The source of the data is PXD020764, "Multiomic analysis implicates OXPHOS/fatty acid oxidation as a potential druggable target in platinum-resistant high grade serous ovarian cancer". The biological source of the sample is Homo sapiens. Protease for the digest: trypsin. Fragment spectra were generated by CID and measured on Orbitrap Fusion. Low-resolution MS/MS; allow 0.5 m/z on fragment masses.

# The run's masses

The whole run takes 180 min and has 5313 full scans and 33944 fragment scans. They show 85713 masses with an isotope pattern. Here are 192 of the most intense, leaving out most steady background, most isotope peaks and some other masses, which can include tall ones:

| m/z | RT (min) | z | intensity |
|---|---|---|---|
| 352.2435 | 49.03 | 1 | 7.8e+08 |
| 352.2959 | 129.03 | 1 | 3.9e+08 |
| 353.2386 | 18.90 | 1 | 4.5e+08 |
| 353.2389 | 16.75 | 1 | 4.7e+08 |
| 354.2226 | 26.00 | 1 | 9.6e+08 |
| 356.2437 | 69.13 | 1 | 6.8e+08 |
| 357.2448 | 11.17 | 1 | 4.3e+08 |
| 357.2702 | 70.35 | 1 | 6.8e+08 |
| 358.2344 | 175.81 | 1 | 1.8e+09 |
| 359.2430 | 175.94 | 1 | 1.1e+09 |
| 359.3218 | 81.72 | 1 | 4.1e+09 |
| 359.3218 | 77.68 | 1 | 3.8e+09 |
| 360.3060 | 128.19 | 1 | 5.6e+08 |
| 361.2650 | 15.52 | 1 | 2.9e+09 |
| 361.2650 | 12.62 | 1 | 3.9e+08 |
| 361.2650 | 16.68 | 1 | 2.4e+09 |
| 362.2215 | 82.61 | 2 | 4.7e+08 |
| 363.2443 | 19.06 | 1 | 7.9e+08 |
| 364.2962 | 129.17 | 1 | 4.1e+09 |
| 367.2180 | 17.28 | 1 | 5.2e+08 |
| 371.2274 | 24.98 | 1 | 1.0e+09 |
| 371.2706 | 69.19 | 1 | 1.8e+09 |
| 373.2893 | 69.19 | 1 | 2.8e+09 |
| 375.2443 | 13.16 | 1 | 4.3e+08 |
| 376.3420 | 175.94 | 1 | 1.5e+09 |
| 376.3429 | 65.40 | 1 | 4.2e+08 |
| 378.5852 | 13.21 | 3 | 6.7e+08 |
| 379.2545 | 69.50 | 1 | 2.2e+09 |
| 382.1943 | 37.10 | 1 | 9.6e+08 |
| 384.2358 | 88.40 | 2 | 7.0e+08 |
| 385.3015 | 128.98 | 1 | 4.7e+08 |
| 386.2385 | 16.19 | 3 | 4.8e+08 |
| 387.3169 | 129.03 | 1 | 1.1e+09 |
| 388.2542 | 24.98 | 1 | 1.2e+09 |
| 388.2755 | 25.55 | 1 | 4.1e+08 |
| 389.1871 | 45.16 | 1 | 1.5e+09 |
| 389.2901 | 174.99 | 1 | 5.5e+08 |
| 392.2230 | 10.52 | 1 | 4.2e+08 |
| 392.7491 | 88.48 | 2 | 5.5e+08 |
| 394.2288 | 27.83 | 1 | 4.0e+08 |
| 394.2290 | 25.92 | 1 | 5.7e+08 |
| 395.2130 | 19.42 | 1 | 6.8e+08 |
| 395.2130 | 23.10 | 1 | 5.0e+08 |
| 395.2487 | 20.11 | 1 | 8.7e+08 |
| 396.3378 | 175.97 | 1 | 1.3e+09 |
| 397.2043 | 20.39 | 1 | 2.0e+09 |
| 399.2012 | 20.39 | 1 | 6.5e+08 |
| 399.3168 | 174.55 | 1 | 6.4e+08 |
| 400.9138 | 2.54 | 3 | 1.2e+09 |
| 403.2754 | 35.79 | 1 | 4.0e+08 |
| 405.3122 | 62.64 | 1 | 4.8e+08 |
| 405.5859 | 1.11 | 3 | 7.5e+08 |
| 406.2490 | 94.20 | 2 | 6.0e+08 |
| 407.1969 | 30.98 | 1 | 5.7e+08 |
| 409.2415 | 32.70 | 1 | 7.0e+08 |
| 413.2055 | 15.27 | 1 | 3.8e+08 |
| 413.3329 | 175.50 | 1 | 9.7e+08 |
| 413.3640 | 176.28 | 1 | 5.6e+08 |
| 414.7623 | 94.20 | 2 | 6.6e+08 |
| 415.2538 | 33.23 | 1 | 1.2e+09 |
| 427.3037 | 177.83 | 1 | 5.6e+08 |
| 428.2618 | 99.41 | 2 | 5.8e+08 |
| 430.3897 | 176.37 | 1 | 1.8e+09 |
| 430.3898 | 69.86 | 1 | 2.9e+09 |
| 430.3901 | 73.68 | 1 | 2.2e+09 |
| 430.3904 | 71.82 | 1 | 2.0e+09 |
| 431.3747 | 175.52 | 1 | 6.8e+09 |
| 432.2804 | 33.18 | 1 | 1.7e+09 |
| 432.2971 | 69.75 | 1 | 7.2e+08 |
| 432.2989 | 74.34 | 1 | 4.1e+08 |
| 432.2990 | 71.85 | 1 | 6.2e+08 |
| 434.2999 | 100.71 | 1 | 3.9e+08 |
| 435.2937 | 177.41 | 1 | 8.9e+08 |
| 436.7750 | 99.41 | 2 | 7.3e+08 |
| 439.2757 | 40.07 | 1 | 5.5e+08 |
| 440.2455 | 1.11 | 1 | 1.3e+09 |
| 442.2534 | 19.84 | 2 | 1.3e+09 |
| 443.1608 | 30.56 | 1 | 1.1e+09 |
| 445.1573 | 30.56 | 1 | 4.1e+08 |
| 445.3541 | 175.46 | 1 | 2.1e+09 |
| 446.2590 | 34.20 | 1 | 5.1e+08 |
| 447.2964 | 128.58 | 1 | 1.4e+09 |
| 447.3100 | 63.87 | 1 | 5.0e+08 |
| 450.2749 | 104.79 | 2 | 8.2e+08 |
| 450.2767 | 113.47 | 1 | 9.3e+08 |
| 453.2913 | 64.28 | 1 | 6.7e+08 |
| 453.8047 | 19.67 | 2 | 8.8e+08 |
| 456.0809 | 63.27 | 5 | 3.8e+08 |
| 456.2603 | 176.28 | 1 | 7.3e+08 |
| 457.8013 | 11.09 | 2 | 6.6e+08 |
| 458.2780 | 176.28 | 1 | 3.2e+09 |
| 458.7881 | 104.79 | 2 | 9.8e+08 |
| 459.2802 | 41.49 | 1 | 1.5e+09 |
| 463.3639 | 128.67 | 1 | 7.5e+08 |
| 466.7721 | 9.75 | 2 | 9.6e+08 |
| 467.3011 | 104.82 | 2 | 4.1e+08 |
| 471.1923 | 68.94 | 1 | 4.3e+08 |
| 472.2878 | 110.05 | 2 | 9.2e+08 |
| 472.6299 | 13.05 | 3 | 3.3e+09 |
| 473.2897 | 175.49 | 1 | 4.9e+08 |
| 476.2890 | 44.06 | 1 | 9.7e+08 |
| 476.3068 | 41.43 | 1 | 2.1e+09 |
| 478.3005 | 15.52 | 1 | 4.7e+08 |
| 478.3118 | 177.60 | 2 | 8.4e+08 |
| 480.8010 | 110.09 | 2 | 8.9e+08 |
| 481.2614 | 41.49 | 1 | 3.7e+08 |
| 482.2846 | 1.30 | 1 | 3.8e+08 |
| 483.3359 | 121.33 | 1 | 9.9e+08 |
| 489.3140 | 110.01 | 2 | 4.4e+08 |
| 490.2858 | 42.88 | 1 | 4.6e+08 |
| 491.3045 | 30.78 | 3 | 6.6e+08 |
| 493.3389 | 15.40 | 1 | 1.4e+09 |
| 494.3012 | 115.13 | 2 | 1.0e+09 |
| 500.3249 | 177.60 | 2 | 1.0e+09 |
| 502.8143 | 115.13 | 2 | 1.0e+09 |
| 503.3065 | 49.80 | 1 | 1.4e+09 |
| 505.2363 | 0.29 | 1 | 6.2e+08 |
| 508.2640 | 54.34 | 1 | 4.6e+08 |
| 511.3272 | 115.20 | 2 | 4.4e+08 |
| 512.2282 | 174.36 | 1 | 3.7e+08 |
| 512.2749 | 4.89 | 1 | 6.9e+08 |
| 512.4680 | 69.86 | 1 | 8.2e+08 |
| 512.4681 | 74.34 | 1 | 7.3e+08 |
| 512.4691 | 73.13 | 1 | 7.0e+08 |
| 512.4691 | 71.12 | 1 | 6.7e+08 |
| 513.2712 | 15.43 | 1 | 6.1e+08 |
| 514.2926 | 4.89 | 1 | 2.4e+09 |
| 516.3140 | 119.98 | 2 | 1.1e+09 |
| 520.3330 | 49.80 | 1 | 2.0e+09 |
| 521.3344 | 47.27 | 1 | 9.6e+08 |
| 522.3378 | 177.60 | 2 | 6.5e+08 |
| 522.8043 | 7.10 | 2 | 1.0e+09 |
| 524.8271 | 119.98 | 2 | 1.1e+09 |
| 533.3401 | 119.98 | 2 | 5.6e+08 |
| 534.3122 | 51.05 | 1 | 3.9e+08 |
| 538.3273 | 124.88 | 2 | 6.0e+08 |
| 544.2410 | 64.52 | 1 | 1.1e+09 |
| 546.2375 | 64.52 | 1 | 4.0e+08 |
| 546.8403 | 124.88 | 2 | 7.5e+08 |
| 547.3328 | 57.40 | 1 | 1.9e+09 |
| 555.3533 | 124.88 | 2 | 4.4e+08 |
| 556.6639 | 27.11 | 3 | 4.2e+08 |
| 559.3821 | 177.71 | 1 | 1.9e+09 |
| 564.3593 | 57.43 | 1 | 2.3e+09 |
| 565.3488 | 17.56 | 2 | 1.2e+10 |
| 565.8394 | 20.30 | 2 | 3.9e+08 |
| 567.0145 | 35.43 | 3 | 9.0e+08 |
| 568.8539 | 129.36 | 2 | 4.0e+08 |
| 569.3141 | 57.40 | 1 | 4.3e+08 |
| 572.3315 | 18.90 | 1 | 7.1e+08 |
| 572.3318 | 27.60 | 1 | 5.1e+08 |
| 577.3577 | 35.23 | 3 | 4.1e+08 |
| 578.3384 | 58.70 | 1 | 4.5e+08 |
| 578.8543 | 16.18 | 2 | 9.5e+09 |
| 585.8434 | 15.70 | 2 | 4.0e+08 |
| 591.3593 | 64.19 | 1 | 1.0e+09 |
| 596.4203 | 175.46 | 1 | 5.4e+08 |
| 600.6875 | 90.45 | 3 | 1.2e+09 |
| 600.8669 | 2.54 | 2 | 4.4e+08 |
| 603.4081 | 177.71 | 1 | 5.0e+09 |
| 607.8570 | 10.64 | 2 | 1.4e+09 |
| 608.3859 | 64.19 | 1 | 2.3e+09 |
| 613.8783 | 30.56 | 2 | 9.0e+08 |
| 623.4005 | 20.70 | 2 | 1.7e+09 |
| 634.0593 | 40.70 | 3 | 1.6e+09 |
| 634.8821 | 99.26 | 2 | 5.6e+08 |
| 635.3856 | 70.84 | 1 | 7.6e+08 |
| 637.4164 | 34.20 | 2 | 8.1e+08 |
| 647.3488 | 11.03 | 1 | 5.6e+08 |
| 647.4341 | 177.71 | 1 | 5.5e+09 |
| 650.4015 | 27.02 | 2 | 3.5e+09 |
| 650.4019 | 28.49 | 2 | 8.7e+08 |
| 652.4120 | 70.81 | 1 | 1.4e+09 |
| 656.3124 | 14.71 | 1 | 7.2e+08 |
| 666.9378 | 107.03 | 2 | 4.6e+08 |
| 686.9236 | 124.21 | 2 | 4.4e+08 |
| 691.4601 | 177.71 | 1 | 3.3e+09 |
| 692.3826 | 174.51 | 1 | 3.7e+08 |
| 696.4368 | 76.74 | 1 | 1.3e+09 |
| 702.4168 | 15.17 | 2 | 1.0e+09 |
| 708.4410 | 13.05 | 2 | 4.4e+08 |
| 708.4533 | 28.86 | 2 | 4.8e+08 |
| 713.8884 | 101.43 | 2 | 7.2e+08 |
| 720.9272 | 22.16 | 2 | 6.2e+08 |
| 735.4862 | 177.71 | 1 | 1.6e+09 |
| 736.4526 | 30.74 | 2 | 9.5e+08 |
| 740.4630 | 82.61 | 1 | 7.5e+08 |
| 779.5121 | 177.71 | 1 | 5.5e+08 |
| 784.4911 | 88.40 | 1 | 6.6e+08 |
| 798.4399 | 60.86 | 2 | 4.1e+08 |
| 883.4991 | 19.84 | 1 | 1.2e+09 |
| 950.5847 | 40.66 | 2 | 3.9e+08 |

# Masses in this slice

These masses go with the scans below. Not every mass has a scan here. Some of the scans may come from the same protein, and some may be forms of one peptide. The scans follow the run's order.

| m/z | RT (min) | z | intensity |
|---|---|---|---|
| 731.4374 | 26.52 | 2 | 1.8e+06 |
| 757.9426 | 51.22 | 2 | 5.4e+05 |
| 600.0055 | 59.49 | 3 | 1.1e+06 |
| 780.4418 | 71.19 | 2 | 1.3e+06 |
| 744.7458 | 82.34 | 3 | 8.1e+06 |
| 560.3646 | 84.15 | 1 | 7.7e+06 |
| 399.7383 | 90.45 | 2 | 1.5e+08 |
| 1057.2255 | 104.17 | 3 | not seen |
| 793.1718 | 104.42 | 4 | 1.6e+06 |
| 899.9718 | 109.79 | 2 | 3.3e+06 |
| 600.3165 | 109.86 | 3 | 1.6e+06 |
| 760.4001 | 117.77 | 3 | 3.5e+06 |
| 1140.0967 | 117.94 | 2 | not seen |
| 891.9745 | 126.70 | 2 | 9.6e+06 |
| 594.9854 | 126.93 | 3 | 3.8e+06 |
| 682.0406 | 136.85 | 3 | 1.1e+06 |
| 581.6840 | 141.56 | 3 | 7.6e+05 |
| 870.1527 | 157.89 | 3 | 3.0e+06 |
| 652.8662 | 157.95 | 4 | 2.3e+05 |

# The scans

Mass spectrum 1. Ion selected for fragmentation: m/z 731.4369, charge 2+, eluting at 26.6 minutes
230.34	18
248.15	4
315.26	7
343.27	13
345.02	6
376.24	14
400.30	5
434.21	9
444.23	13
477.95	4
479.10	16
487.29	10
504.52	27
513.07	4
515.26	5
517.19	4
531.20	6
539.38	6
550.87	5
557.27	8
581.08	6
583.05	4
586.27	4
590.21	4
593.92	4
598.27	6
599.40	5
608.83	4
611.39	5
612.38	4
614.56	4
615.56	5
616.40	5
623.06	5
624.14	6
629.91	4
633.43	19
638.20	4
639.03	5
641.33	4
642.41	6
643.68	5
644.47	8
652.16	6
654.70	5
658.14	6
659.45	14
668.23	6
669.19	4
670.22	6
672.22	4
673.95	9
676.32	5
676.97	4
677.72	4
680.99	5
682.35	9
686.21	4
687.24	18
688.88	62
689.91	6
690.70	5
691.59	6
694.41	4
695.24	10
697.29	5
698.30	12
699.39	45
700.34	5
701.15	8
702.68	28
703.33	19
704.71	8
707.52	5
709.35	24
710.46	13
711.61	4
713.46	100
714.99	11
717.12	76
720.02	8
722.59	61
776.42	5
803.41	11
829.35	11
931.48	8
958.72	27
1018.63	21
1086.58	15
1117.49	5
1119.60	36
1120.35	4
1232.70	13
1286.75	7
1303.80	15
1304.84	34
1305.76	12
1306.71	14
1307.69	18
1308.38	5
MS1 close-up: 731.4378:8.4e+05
Peak labels: [(376.24, "y1 +K[+229.1629]"), (504.52, "y2 +Q"), (633.43, "y3 +E"), (803.41, "y4 +K[+42.0106]"), (931.48, "y5 +Q"), (1018.63, "y6 +S"), (1119.60, "y7 +T"), (343.27, "b1 +[+229.1629]-L"), (444.23, "b2 +T"), (659.45, "b4 +SQ"), (829.35, "b5 +K[+42.0106]"), (958.72, "b6 +E"), (1086.58, "b7 +Q"), (487.29, "y2-NH3"), (616.40, "y3-NH3"), (642.41, "b4-NH3"), (315.26, "a1"), (722.59, "p-H2O^2")]
Putative peptide: [+229.1629]-LTSQK[+42.0106]EQK[+229.1629], high
Source protein: Zinc finger protein 281 (ZNF281, Q9Y2X9)

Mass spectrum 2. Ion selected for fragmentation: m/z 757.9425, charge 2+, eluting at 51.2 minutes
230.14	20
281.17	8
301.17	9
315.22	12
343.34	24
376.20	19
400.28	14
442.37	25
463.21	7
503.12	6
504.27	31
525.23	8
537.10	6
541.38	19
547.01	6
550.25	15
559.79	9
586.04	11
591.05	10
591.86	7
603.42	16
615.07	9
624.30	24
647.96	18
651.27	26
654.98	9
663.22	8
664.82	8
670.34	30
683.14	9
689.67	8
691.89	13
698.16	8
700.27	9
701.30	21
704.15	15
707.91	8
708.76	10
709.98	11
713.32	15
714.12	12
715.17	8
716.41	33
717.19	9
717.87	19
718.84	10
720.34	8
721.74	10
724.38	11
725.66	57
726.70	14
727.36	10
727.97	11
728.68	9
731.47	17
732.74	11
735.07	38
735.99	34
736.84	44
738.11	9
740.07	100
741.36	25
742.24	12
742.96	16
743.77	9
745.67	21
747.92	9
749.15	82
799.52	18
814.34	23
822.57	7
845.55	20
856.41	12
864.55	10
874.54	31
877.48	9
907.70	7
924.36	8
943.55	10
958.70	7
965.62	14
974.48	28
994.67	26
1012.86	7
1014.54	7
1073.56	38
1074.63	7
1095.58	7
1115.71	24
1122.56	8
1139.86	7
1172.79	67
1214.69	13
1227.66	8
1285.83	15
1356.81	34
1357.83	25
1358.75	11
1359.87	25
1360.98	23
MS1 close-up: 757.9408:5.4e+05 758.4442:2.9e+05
Peak labels: [(716.41, "y6"), (845.55, "y7 +E"), (974.48, "y8 +E"), (1073.56, "y9 +V"), (1172.79, "y10 +V"), (343.34, "b1 +[+229.1629]-I"), (442.37, "b2 +V"), (541.38, "b3 +V"), (670.34, "b4 +E"), (799.52, "b5 +E"), (856.41, "b6 +G"), (943.55, "b7 +S"), (1227.66, "b9 +K[+42.0106]N"), (1095.58, "b8-H2O"), (315.22, "a1"), (749.15, "p-H2O^2"), (1074.63, "y9 iso1")]
Putative peptide: [+229.1629]-IVVEEGSK[+42.0106]NIR, high
Source protein: Pyruvate dehydrogenase protein X component, mitochondrial (PDHX, O00330)

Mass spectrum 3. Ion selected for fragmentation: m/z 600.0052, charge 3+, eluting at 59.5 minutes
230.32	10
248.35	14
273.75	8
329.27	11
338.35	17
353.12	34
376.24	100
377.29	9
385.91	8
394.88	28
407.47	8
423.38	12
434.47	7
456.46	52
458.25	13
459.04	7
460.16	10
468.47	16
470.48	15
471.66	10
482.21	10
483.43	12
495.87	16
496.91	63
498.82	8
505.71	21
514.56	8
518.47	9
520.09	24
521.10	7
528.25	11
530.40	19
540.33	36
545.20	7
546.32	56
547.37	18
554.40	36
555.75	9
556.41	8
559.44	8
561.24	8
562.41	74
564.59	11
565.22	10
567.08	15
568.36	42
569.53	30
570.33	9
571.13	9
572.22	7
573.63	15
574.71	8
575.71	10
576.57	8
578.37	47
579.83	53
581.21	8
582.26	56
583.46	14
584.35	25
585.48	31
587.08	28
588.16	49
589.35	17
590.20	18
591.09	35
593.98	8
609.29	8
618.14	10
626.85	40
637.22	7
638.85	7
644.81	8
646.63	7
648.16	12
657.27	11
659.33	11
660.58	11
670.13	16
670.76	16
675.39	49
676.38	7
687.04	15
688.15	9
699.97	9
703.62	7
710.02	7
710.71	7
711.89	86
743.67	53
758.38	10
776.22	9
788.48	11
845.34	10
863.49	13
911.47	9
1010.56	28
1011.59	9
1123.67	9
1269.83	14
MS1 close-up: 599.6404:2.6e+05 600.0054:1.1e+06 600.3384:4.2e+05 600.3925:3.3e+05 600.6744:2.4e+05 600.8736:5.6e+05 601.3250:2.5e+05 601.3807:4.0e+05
Peak labels: [(376.24, "y1 +K[+229.1629]"), (546.32, "y2 +K[+42.0106]"), (273.75, "y2^2"), (675.39, "y3 +E"), (788.48, "y4 +L"), (394.88, "y4^2"), (468.47, "y5^2 +F"), (1123.67, "y7 +TS"), (588.16, "b3 +[+229.1629]-QTE"), (863.49, "b6 +STS"), (1010.56, "b7 +F"), (505.71, "b7^2"), (626.85, "b9^2 +LE"), (711.89, "b10^2 +K[+42.0106]"), (657.27, "b4-H2O"), (758.38, "b5-H2O"), (423.38, "b6-H2O^2"), (496.91, "b7-H2O^2"), (338.35, "y3^2 or b4^2"), (562.41, "y7^2 or b8^2"), (593.98, "p-H2O^3"), (377.29, "y1 iso1"), (547.37, "y2 iso1"), (589.35, "b3 iso1"), (676.38, "y3 iso1"), (1011.59, "b7 iso1")]
Putative peptide: [+229.1629]-QTESTSFLEK[+42.0106]K[+229.1629], high
Source protein: Proteasome subunit alpha type-6 (PSMA6, P60900)

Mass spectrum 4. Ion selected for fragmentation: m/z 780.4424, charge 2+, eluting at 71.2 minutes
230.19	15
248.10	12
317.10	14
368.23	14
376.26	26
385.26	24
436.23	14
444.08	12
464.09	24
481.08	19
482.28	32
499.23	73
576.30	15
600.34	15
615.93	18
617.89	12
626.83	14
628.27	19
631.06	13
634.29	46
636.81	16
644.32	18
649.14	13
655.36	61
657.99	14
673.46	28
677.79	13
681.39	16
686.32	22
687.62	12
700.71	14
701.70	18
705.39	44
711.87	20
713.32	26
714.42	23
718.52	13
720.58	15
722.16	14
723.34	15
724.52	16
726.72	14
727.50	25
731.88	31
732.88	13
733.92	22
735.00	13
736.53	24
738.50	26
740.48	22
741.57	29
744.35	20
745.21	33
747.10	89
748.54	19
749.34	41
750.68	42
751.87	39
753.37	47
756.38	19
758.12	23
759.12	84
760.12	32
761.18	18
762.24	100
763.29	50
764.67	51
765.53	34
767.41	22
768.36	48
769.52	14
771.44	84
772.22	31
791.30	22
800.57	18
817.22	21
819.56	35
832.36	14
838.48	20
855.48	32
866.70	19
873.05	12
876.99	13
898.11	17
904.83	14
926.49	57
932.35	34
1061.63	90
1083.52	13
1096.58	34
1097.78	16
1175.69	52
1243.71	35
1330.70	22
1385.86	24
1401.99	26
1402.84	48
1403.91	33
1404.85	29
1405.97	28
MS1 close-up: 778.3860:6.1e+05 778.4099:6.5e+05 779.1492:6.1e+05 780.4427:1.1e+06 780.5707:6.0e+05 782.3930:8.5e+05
Peak labels: [(385.26, "y3 +PIR"), (499.23, "y4 +N"), (628.27, "y5 +E"), (741.57, "y6 +L"), (855.48, "y7 +N"), (926.49, "y8 +A"), (1096.58, "y9 +K[+42.0106]"), (1243.71, "y10 +F"), (317.10, "b1 +[+229.1629]-S"), (634.29, "b3 +FK[+42.0106]"), (705.39, "b4 +A"), (819.56, "b5 +N"), (932.35, "b6 +L"), (1061.63, "b7 +E"), (1175.69, "b8 +N"), (1385.86, "b10 +PI"), (368.23, "y3-NH3"), (436.23, "a2"), (464.09, "b2 or y8^2"), (771.44, "p-H2O^2"), (1097.78, "y9 iso1")]
Putative peptide: [+229.1629]-SFK[+42.0106]ANLENPIR, high
Source protein: Pyruvate dehydrogenase protein X component, mitochondrial (PDHX, O00330)

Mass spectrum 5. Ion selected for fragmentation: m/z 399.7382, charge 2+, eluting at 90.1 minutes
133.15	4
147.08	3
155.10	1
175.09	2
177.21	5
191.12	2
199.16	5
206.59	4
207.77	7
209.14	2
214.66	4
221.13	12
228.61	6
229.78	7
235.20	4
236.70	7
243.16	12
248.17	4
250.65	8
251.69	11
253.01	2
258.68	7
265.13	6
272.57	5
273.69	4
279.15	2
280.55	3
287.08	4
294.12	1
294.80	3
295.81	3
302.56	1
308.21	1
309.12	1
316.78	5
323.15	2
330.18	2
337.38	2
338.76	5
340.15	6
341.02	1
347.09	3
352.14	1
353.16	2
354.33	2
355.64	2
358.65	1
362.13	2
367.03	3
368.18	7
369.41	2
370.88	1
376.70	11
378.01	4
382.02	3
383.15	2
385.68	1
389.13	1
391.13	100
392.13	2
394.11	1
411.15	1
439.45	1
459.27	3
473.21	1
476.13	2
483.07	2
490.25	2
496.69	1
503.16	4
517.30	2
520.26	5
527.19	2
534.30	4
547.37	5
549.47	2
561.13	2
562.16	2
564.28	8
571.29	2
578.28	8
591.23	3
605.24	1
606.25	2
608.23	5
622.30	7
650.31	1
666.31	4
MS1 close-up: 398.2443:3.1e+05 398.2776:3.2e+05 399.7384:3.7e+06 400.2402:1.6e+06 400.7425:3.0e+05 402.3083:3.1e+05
Peak labels: none
Putative peptide: none found

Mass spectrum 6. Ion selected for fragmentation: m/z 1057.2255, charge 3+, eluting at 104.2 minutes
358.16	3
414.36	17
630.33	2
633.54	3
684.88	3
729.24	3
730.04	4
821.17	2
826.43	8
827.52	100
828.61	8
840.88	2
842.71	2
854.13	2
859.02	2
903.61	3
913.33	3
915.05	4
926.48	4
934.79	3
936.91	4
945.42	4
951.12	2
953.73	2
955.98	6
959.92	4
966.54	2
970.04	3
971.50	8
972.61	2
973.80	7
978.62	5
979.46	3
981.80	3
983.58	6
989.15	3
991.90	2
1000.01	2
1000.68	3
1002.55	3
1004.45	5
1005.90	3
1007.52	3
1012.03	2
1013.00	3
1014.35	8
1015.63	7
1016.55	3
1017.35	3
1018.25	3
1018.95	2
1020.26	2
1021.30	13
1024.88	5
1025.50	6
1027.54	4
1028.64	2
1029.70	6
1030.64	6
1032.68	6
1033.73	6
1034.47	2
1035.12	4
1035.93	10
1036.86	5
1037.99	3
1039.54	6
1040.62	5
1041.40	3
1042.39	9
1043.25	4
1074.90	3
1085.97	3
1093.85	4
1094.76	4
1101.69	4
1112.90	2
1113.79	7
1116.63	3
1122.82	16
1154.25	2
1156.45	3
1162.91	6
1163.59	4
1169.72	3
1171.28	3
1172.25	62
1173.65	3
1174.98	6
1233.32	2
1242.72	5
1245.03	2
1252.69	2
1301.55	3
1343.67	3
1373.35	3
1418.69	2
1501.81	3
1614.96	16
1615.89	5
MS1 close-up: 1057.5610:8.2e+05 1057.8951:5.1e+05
Peak labels: [(633.54, "y3 +SK[+42.0106]K[+229.1629]"), (827.52, "y5 +PP"), (414.36, "y5^2"), (926.48, "y6 +V"), (983.58, "y7 +G"), (971.50, "b8"), (1042.39, "b9 +A"), (1242.72, "b11 +AE"), (1343.67, "b12 +T"), (1501.81, "b14 +SA"), (1614.96, "b15 +I"), (1122.82, "b21^2"), (1172.25, "b22^2 +V"), (826.43, "y13-NH3^2 or y13-H2O^2"), (828.61, "y5 iso1"), (972.61, "b8 iso1"), (1043.25, "b9 iso1"), (1615.89, "b15 iso1")]
Putative peptide: [+229.1629]-QPSGDSGLAAETSAISQDLEGVPPSK[+42.0106]K[+229.1629], high
Source protein: B-cell CLL/lymphoma 7 protein family member A (BCL7A, Q4VC05)

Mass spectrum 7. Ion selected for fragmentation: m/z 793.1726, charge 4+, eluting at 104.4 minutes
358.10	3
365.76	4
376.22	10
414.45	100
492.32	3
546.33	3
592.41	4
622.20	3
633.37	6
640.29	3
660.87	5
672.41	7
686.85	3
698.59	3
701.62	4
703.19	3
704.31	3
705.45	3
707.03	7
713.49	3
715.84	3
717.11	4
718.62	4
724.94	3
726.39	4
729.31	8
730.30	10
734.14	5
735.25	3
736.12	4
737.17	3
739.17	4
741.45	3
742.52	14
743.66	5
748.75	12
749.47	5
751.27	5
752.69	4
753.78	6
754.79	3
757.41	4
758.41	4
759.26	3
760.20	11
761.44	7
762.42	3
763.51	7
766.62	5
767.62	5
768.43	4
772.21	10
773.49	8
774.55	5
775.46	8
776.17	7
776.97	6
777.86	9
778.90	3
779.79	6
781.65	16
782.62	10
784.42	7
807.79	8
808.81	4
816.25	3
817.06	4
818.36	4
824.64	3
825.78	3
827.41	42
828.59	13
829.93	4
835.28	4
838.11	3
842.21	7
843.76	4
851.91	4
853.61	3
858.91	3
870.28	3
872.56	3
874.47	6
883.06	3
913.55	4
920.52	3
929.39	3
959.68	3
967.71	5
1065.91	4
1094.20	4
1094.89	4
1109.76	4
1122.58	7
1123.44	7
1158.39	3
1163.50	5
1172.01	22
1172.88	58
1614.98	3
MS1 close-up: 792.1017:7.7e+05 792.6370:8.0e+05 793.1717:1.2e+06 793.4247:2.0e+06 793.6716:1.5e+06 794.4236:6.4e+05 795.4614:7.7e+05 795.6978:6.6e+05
The same neutral mass as scan 6, in a different charge state and at about the same time. Shared peaks include scan 6's b22^2, y3, y5 and y5^2.
Peak labels: [(376.22, "y1 +K[+229.1629]"), (546.33, "y2 +K[+42.0106]"), (633.37, "y3 +S"), (730.30, "y4 +P"), (827.41, "y5 +P"), (414.45, "y5^2"), (807.79, "b15^2"), (1172.01, "b22^2"), (742.52, "b14-H2O^2"), (828.59, "y5 iso1")]
Putative peptide: [+229.1629]-QPSGDSGLAAETSAISQDLEGVPPSK[+42.0106]K[+229.1629], high
Source protein: B-cell CLL/lymphoma 7 protein family member A (BCL7A, Q4VC05)

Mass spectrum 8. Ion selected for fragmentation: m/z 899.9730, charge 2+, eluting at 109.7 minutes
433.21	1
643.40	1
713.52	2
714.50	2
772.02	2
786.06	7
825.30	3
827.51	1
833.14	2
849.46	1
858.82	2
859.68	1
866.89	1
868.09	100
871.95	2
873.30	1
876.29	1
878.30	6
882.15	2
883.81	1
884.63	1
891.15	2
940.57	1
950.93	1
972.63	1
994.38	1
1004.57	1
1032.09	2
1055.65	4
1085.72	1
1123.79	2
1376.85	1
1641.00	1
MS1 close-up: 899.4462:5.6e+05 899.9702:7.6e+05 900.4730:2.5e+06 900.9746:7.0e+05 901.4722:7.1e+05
Peak labels: [(1123.79, "y9"), (1004.57, "b7"), (891.15, "p-H2O^2")]
Putative peptide: [+229.1629]-EM[+15.9949]GLSLQWLYSAR, fairly high
Source protein: Transferrin receptor protein 1 (TFRC, P02786)

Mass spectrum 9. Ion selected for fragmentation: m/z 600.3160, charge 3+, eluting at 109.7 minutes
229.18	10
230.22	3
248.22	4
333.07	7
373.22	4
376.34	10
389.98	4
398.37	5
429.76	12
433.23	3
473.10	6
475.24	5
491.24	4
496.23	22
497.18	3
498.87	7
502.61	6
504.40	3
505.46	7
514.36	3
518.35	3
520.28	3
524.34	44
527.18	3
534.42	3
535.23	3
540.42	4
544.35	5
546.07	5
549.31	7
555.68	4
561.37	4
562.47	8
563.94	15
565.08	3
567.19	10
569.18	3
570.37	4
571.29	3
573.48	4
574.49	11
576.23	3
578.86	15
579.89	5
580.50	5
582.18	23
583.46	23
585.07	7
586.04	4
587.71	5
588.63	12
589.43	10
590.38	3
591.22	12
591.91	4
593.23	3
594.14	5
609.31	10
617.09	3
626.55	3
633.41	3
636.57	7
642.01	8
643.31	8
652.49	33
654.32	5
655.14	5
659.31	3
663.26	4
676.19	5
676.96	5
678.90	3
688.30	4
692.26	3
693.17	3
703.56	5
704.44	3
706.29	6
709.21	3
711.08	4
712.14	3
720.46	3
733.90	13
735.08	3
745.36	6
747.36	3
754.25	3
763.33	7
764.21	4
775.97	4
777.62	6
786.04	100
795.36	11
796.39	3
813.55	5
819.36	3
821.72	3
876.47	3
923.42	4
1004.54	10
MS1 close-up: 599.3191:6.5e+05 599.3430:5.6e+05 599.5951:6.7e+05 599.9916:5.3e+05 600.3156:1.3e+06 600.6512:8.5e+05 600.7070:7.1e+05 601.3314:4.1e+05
Peak labels: [(496.23, "y4"), (609.31, "y5 +L"), (795.36, "y6 +W"), (923.42, "y7 +Q"), (763.33, "b5"), (876.47, "b6 +L"), (1004.54, "b7 +Q"), (652.49, "b9^2 +WL"), (733.90, "b10^2 +Y"), (229.18, "y2-NH3"), (591.22, "y5-H2O"), (745.36, "b5-H2O"), (429.76, "b6-H2O^2"), (643.31, "b9-H2O^2"), (497.18, "y4 iso1"), (764.21, "b5 iso1"), (796.39, "y6 iso1")]
Putative peptide: [+229.1629]-EM[+15.9949]GLSLQWLYSAR, high
Source protein: Transferrin receptor protein 1 (TFRC, P02786)

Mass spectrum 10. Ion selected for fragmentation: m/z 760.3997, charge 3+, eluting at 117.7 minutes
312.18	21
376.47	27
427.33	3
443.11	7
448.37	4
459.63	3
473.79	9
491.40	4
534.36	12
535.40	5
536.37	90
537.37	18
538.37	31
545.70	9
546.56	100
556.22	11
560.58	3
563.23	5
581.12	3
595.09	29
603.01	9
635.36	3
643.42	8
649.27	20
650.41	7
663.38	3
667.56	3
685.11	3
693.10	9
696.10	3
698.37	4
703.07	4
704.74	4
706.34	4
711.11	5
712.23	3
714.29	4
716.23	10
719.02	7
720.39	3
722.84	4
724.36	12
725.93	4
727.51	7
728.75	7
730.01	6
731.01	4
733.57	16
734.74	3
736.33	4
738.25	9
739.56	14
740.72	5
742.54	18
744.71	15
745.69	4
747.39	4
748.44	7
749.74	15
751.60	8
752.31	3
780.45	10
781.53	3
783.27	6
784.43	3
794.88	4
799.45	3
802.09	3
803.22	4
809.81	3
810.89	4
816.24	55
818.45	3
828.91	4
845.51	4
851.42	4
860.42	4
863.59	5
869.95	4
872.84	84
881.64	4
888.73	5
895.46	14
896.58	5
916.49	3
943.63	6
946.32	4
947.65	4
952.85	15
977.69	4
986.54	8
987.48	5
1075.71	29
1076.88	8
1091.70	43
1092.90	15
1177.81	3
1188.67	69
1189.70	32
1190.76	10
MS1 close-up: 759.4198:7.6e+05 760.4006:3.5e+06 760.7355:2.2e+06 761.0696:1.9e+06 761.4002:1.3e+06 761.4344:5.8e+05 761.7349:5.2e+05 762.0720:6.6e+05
Peak labels: [(376.47, "y1 +K[+229.1629]"), (536.37, "y2 +C[+57.0215]"), (649.27, "y3 +L"), (780.45, "y4 +M"), (895.46, "y5 +D"), (1091.70, "y7 +PV"), (546.56, "y7^2"), (603.01, "y8^2 +I"), (473.79, "b5^2"), (1075.71, "b6 +E"), (538.37, "b6^2"), (1188.67, "b7 +I"), (595.09, "b7^2"), (643.42, "b8^2 +P"), (693.10, "b9^2 +V"), (816.24, "b11^2 +DM"), (872.84, "b12^2 +L"), (952.85, "b13^2 +C[+57.0215]"), (537.37, "y2 iso1"), (650.41, "y3 iso1"), (781.53, "y4 iso1"), (896.58, "y5 iso1"), (1076.88, "b6 iso1"), (1092.90, "y7 iso1"), (1189.70, "b7 iso1")]
Putative peptide: [+229.1629]-YK[+42.0106]YGYEIPVDMLC[+57.0215]K[+229.1629], high
Source protein: Proteasome subunit alpha type-6 (PSMA6, P60900)

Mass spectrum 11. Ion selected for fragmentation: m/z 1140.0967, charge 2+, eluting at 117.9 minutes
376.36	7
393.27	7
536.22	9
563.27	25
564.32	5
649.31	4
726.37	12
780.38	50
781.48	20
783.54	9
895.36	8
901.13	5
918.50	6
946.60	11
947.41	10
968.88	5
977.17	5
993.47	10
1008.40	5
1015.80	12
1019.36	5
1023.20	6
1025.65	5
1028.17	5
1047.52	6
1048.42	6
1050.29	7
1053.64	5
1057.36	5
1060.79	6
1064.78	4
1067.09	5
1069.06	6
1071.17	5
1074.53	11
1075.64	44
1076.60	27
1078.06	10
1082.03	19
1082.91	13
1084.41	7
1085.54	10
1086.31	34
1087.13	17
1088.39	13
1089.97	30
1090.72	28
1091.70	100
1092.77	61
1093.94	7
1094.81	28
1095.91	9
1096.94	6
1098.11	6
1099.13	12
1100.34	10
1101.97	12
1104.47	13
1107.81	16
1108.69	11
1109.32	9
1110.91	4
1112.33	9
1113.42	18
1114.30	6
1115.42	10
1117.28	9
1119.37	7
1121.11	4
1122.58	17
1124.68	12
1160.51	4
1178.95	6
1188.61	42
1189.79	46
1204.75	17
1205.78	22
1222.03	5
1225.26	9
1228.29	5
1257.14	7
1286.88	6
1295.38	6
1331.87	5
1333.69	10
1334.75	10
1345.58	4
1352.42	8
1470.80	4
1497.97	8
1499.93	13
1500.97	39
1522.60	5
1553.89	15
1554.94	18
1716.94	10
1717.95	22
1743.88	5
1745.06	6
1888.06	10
The same neutral mass as scan 10, in a different charge state and at about the same time. The peaks in common include scan 10's b6, b7, y1, y4 and y7.
Peak labels: [(376.36, "y1 +K[+229.1629]"), (780.38, "y4 +MLC[+57.0215]"), (1091.70, "y7 +PVD"), (1204.75, "y8 +I"), (1333.69, "y9 +E"), (1553.89, "y11 +GY"), (1716.94, "y12 +Y"), (393.27, "b1 +[+229.1629]-Y"), (563.27, "b2 +K[+42.0106]"), (726.37, "b3 +Y"), (783.54, "b4 +G"), (946.60, "b5 +Y"), (1075.64, "b6 +E"), (1188.61, "b7 +I"), (1499.93, "b10 +PVD"), (1743.88, "b12 +ML"), (1074.53, "y7-NH3"), (918.50, "a5"), (1047.52, "a6"), (564.32, "b2 iso1"), (781.48, "y4 iso1"), (1076.60, "b6 iso1"), (1092.77, "y7 iso1"), (1334.75, "y9 iso1"), (1745.06, "b12 iso1")]
Putative peptide: [+229.1629]-YK[+42.0106]YGYEIPVDMLC[+57.0215]K[+229.1629], high
Source protein: Proteasome subunit alpha type-6 (PSMA6, P60900)

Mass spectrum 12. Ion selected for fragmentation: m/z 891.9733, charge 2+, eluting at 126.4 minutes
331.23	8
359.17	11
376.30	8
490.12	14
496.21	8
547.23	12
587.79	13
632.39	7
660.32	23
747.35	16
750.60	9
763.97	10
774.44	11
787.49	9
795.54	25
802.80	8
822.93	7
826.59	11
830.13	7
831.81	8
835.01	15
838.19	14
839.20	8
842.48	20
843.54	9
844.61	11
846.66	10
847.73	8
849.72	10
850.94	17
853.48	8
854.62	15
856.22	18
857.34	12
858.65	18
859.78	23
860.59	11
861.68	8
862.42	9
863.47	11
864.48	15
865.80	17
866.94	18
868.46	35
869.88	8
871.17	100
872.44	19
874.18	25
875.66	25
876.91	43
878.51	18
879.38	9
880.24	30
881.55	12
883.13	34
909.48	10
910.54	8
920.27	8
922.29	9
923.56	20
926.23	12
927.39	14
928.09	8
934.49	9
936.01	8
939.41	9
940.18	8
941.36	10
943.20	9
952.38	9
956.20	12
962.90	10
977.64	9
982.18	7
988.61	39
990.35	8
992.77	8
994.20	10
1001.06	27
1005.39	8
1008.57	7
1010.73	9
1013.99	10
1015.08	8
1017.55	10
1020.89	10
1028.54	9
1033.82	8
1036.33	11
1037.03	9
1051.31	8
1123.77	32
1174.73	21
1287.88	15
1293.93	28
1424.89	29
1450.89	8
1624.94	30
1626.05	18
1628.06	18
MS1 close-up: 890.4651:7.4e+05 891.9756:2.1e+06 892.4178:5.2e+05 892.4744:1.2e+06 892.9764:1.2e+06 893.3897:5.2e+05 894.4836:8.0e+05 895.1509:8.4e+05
Relative to scan 9, this peptide measures about 15.99 Da lighter. The peaks in common include scan 9's y6 and y7. Moved by the same mass: scan 9's b7 to 988.61.
Peak labels: [(795.54, "y6"), (923.56, "y7 +Q"), (1123.77, "y9 +SL"), (1293.93, "y11 +GL"), (1424.89, "y12 +M"), (988.61, "b7"), (1174.73, "b8 +W"), (1287.88, "b9 +L"), (1450.89, "b10 +Y"), (842.48, "b6-H2O"), (331.23, "a1"), (632.39, "a4"), (883.13, "p-H2O^2"), (843.54, "b6-H2O iso1")]
Putative peptide: [+229.1629]-EMGLSLQWLYSAR, high
Source protein: Transferrin receptor protein 1 (TFRC, P02786)

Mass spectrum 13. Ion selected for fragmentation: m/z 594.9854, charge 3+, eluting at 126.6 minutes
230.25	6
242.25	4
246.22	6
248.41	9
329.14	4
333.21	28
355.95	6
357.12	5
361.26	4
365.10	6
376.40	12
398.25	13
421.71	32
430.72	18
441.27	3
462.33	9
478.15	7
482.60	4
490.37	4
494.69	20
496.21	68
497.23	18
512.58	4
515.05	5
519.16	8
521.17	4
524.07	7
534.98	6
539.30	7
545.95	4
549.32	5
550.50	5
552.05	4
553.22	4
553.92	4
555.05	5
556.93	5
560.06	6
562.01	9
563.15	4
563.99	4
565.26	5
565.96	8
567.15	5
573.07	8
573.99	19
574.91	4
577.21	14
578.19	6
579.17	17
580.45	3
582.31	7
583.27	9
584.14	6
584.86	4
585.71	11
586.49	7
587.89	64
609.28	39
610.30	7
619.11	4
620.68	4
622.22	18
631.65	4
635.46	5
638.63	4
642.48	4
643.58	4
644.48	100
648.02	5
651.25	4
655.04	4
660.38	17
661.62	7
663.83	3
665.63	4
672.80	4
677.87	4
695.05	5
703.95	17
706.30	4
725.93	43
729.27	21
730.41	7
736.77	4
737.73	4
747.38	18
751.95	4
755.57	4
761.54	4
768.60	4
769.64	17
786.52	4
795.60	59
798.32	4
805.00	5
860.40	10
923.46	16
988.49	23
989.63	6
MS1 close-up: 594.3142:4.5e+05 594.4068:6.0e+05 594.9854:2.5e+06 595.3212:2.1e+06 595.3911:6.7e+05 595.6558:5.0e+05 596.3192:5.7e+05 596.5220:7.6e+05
Compared with scan 9, this peptide measures about 15.99 Da lighter. The peaks in common include that scan's y4, y5 and y7. Shifted by that mass, divided by the ion's charge: that scan's b5 to 747.38, b6 to 860.40, b7 to 988.49, b9^2 to 644.48, b10^2 to 725.93.
Peak labels: [(246.22, "y2 +AR"), (333.21, "y3 +S"), (496.21, "y4 +Y"), (609.28, "y5 +L"), (398.25, "y6^2 +W"), (923.46, "y7 +Q"), (660.38, "b4"), (747.38, "b5 +S"), (860.40, "b6 +L"), (430.72, "b6^2"), (988.49, "b7 +Q"), (494.69, "b7^2"), (587.89, "b8^2 +W"), (644.48, "b9^2 +L"), (725.93, "b10^2 +Y"), (769.64, "b11^2 +S"), (703.95, "y12-H2O^2"), (729.27, "b5-H2O"), (421.71, "b6-H2O^2"), (462.33, "y7^2 or a2"), (497.23, "y4 iso1"), (610.30, "y5 iso1"), (730.41, "b5-H2O iso1"), (989.63, "b7 iso1")]
Putative peptide: [+229.1629]-EMGLSLQWLYSAR, high
Source protein: Transferrin receptor protein 1 (TFRC, P02786)

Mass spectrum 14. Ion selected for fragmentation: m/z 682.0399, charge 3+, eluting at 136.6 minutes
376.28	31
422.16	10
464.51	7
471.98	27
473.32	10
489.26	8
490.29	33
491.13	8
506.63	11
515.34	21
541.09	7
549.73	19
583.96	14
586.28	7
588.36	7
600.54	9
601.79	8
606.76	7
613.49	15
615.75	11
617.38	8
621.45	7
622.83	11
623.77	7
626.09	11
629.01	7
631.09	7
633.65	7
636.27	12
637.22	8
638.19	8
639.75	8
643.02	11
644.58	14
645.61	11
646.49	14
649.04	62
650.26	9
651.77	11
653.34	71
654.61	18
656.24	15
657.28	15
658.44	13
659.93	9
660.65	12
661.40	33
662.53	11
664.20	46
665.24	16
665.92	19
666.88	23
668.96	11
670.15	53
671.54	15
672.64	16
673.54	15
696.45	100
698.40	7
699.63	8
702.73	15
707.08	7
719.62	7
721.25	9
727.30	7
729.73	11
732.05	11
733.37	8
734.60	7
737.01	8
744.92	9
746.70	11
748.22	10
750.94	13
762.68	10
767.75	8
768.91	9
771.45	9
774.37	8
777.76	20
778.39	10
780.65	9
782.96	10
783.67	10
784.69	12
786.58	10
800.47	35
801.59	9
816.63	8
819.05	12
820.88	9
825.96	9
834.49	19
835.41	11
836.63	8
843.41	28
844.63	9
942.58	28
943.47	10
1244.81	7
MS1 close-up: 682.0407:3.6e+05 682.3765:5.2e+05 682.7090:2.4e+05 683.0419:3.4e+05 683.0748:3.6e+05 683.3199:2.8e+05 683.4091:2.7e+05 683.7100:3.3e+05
Peak labels: [(376.28, "y1 +K[+229.1629]"), (490.29, "y2 +N"), (653.34, "y3 +Y"), (800.47, "y4 +F"), (786.58, "y11^2"), (586.28, "b3 +[+229.1629]-WGL"), (657.28, "b4 +A"), (843.41, "b5 +W"), (942.58, "b6 +V"), (471.98, "b6^2"), (515.34, "b7^2 +S"), (622.83, "b9^2 +SQ"), (696.45, "b10^2 +F"), (491.13, "y2 iso1"), (801.59, "y4 iso1"), (943.47, "b6 iso1")]
Putative peptide: [+229.1629]-WGLAWVSSQFYNK[+229.1629], high
Source protein: Beclin-1 (BECN1, Q14457)

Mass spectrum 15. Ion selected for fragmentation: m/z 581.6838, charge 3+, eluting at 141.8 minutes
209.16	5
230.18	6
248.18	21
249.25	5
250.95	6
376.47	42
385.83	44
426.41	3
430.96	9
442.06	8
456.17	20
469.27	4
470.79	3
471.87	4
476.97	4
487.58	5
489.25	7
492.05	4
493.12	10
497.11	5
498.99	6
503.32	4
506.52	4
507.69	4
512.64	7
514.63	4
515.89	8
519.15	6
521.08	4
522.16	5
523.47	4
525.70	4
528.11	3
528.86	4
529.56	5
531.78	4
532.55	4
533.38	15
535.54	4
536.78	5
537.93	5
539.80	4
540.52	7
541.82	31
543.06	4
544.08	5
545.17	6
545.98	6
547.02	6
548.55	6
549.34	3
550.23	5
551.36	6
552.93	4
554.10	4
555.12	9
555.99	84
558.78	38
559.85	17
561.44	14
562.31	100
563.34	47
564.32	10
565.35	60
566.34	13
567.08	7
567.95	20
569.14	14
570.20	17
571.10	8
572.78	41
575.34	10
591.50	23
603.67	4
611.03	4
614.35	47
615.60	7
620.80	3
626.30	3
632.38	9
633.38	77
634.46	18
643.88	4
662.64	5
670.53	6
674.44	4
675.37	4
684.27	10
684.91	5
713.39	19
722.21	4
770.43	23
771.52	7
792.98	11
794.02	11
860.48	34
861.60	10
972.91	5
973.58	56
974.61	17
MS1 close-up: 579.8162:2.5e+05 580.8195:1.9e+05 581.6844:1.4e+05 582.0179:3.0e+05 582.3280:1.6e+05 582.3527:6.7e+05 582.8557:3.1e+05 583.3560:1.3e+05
Peak labels: [(562.31, "y2 +WK[+229.1629]"), (633.38, "y3 +A"), (770.43, "y4 +H"), (385.83, "y4^2"), (515.89, "y6^2 +FL"), (565.35, "y7^2 +V"), (614.35, "b4"), (713.39, "b5 +V"), (860.48, "b6 +F"), (430.96, "b6^2"), (973.58, "b7 +L"), (555.99, "b8^2 +H"), (591.50, "b9^2 +A"), (684.27, "b10^2 +W"), (563.34, "y2 iso1"), (634.46, "y3 iso1"), (771.52, "y4 iso1"), (861.60, "b6 iso1"), (974.61, "b7 iso1")]
Putative peptide: [+229.1629]-GVIDVFLHAWK[+229.1629], high
Source protein: Endoplasmic reticulum mannosyl-oligosaccharide 1,2-alpha-mannosidase (MAN1B1, Q9UKM7)

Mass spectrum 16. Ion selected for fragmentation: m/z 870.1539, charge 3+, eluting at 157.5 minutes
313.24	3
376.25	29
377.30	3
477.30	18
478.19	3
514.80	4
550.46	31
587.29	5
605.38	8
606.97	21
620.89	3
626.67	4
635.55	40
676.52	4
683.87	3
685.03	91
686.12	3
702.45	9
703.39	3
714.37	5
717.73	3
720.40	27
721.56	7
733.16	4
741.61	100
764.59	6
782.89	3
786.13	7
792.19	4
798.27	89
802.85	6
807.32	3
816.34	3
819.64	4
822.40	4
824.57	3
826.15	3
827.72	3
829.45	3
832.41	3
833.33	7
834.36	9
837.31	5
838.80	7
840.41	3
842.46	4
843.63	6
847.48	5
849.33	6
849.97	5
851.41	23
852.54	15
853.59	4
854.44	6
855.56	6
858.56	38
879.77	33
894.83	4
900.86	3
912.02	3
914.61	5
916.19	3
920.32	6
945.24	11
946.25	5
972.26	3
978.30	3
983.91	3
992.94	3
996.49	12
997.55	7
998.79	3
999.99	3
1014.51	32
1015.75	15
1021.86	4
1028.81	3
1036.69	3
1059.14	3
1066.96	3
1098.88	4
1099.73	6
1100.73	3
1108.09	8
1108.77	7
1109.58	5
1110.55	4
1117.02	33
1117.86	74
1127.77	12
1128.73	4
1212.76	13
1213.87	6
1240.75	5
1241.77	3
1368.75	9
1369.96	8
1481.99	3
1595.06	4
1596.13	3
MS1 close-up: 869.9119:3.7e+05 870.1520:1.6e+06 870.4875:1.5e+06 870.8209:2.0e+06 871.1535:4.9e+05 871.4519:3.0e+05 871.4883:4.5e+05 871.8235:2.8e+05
Peak labels: [(376.25, "y1 +K[+229.1629]"), (477.30, "y2 +T"), (605.38, "y3 +Q"), (720.40, "y4 +D"), (851.41, "y5 +M"), (1014.51, "y6 +Y"), (1127.77, "y7 +I"), (1240.75, "y8 +L"), (714.37, "b5"), (914.61, "b7 +SL"), (1099.73, "b9 +NA"), (550.46, "b9^2"), (1212.76, "b10 +I"), (606.97, "b10^2"), (635.55, "b11^2 +G"), (1368.75, "b12 +V"), (685.03, "b12^2"), (741.61, "b13^2 +L"), (1595.06, "b14 +I"), (798.27, "b14^2"), (879.77, "b15^2 +Y"), (945.24, "b16^2 +M"), (1117.02, "b19^2 +DQT"), (702.45, "y4-H2O"), (834.36, "y5-NH3"), (996.49, "y6-H2O"), (377.30, "y1 iso1"), (478.19, "y2 iso1"), (721.56, "y4 iso1"), (852.54, "y5 iso1"), (1100.73, "b9 iso1"), (1128.73, "y7 iso1"), (1213.87, "b10 iso1"), (1241.77, "y8 iso1"), (1596.13, "b14 iso1")]
Putative peptide: [+229.1629]-VANAESLNAIGVLIYMDQTK[+229.1629], high
Source protein: Transferrin receptor protein 1 (TFRC, P02786)

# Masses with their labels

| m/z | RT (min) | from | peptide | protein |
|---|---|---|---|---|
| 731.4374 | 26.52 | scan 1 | [+229.1629]-LTSQK[+42.0106]EQK[+229.1629] | ZNF281 |
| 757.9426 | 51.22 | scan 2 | [+229.1629]-IVVEEGSK[+42.0106]NIR | PDHX |
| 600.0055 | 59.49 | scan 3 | [+229.1629]-QTESTSFLEK[+42.0106]K[+229.1629] | PSMA6 |
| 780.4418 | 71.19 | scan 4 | [+229.1629]-SFK[+42.0106]ANLENPIR | PDHX |
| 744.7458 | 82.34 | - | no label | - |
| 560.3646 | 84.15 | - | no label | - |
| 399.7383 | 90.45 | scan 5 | probably an ethoxylated polymer, one of a series with steps of C2H4O | - |
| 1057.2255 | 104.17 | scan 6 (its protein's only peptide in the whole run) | [+229.1629]-QPSGDSGLAAETSAISQDLEGVPPSK[+42.0106]K[+229.1629] | BCL7A (rests on one peptide) |
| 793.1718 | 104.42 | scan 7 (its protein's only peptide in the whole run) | [+229.1629]-QPSGDSGLAAETSAISQDLEGVPPSK[+42.0106]K[+229.1629] | BCL7A (rests on one peptide) |
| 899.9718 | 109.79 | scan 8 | [+229.1629]-EM[+15.9949]GLSLQWLYSAR | TFRC |
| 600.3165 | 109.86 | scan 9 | [+229.1629]-EM[+15.9949]GLSLQWLYSAR | TFRC |
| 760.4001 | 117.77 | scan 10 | [+229.1629]-YK[+42.0106]YGYEIPVDMLC[+57.0215]K[+229.1629] | PSMA6 |
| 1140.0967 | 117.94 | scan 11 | [+229.1629]-YK[+42.0106]YGYEIPVDMLC[+57.0215]K[+229.1629] | PSMA6 |
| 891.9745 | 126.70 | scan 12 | [+229.1629]-EMGLSLQWLYSAR | TFRC |
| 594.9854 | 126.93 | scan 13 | [+229.1629]-EMGLSLQWLYSAR | TFRC |
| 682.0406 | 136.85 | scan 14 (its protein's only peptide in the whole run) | [+229.1629]-WGLAWVSSQFYNK[+229.1629] | BECN1 (rests on one peptide) |
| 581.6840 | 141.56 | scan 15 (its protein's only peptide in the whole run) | [+229.1629]-GVIDVFLHAWK[+229.1629] | MAN1B1 (rests on one peptide) |
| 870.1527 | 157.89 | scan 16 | [+229.1629]-VANAESLNAIGVLIYMDQTK[+229.1629] | TFRC |
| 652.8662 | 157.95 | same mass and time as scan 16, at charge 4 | [+229.1629]-VANAESLNAIGVLIYMDQTK[+229.1629] | TFRC |

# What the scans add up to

- Scans 2 and 4: 2 peptides of Pyruvate dehydrogenase protein X component, mitochondrial (PDHX, O00330). These scans cover residues 113-123 and 489-499 of its 501 residues.
- Scans 3, 10 and 11: 2 peptides of Proteasome subunit alpha type-6 (PSMA6, P60900). These scans cover residues 103-116 and 172-182 of its 246 residues.
- Scans 8, 9, 12, 13 and 16: 2 peptides of Transferrin receptor protein 1 (TFRC, P02786). These scans cover residues 268-287 and 634-646 of its 760 residues.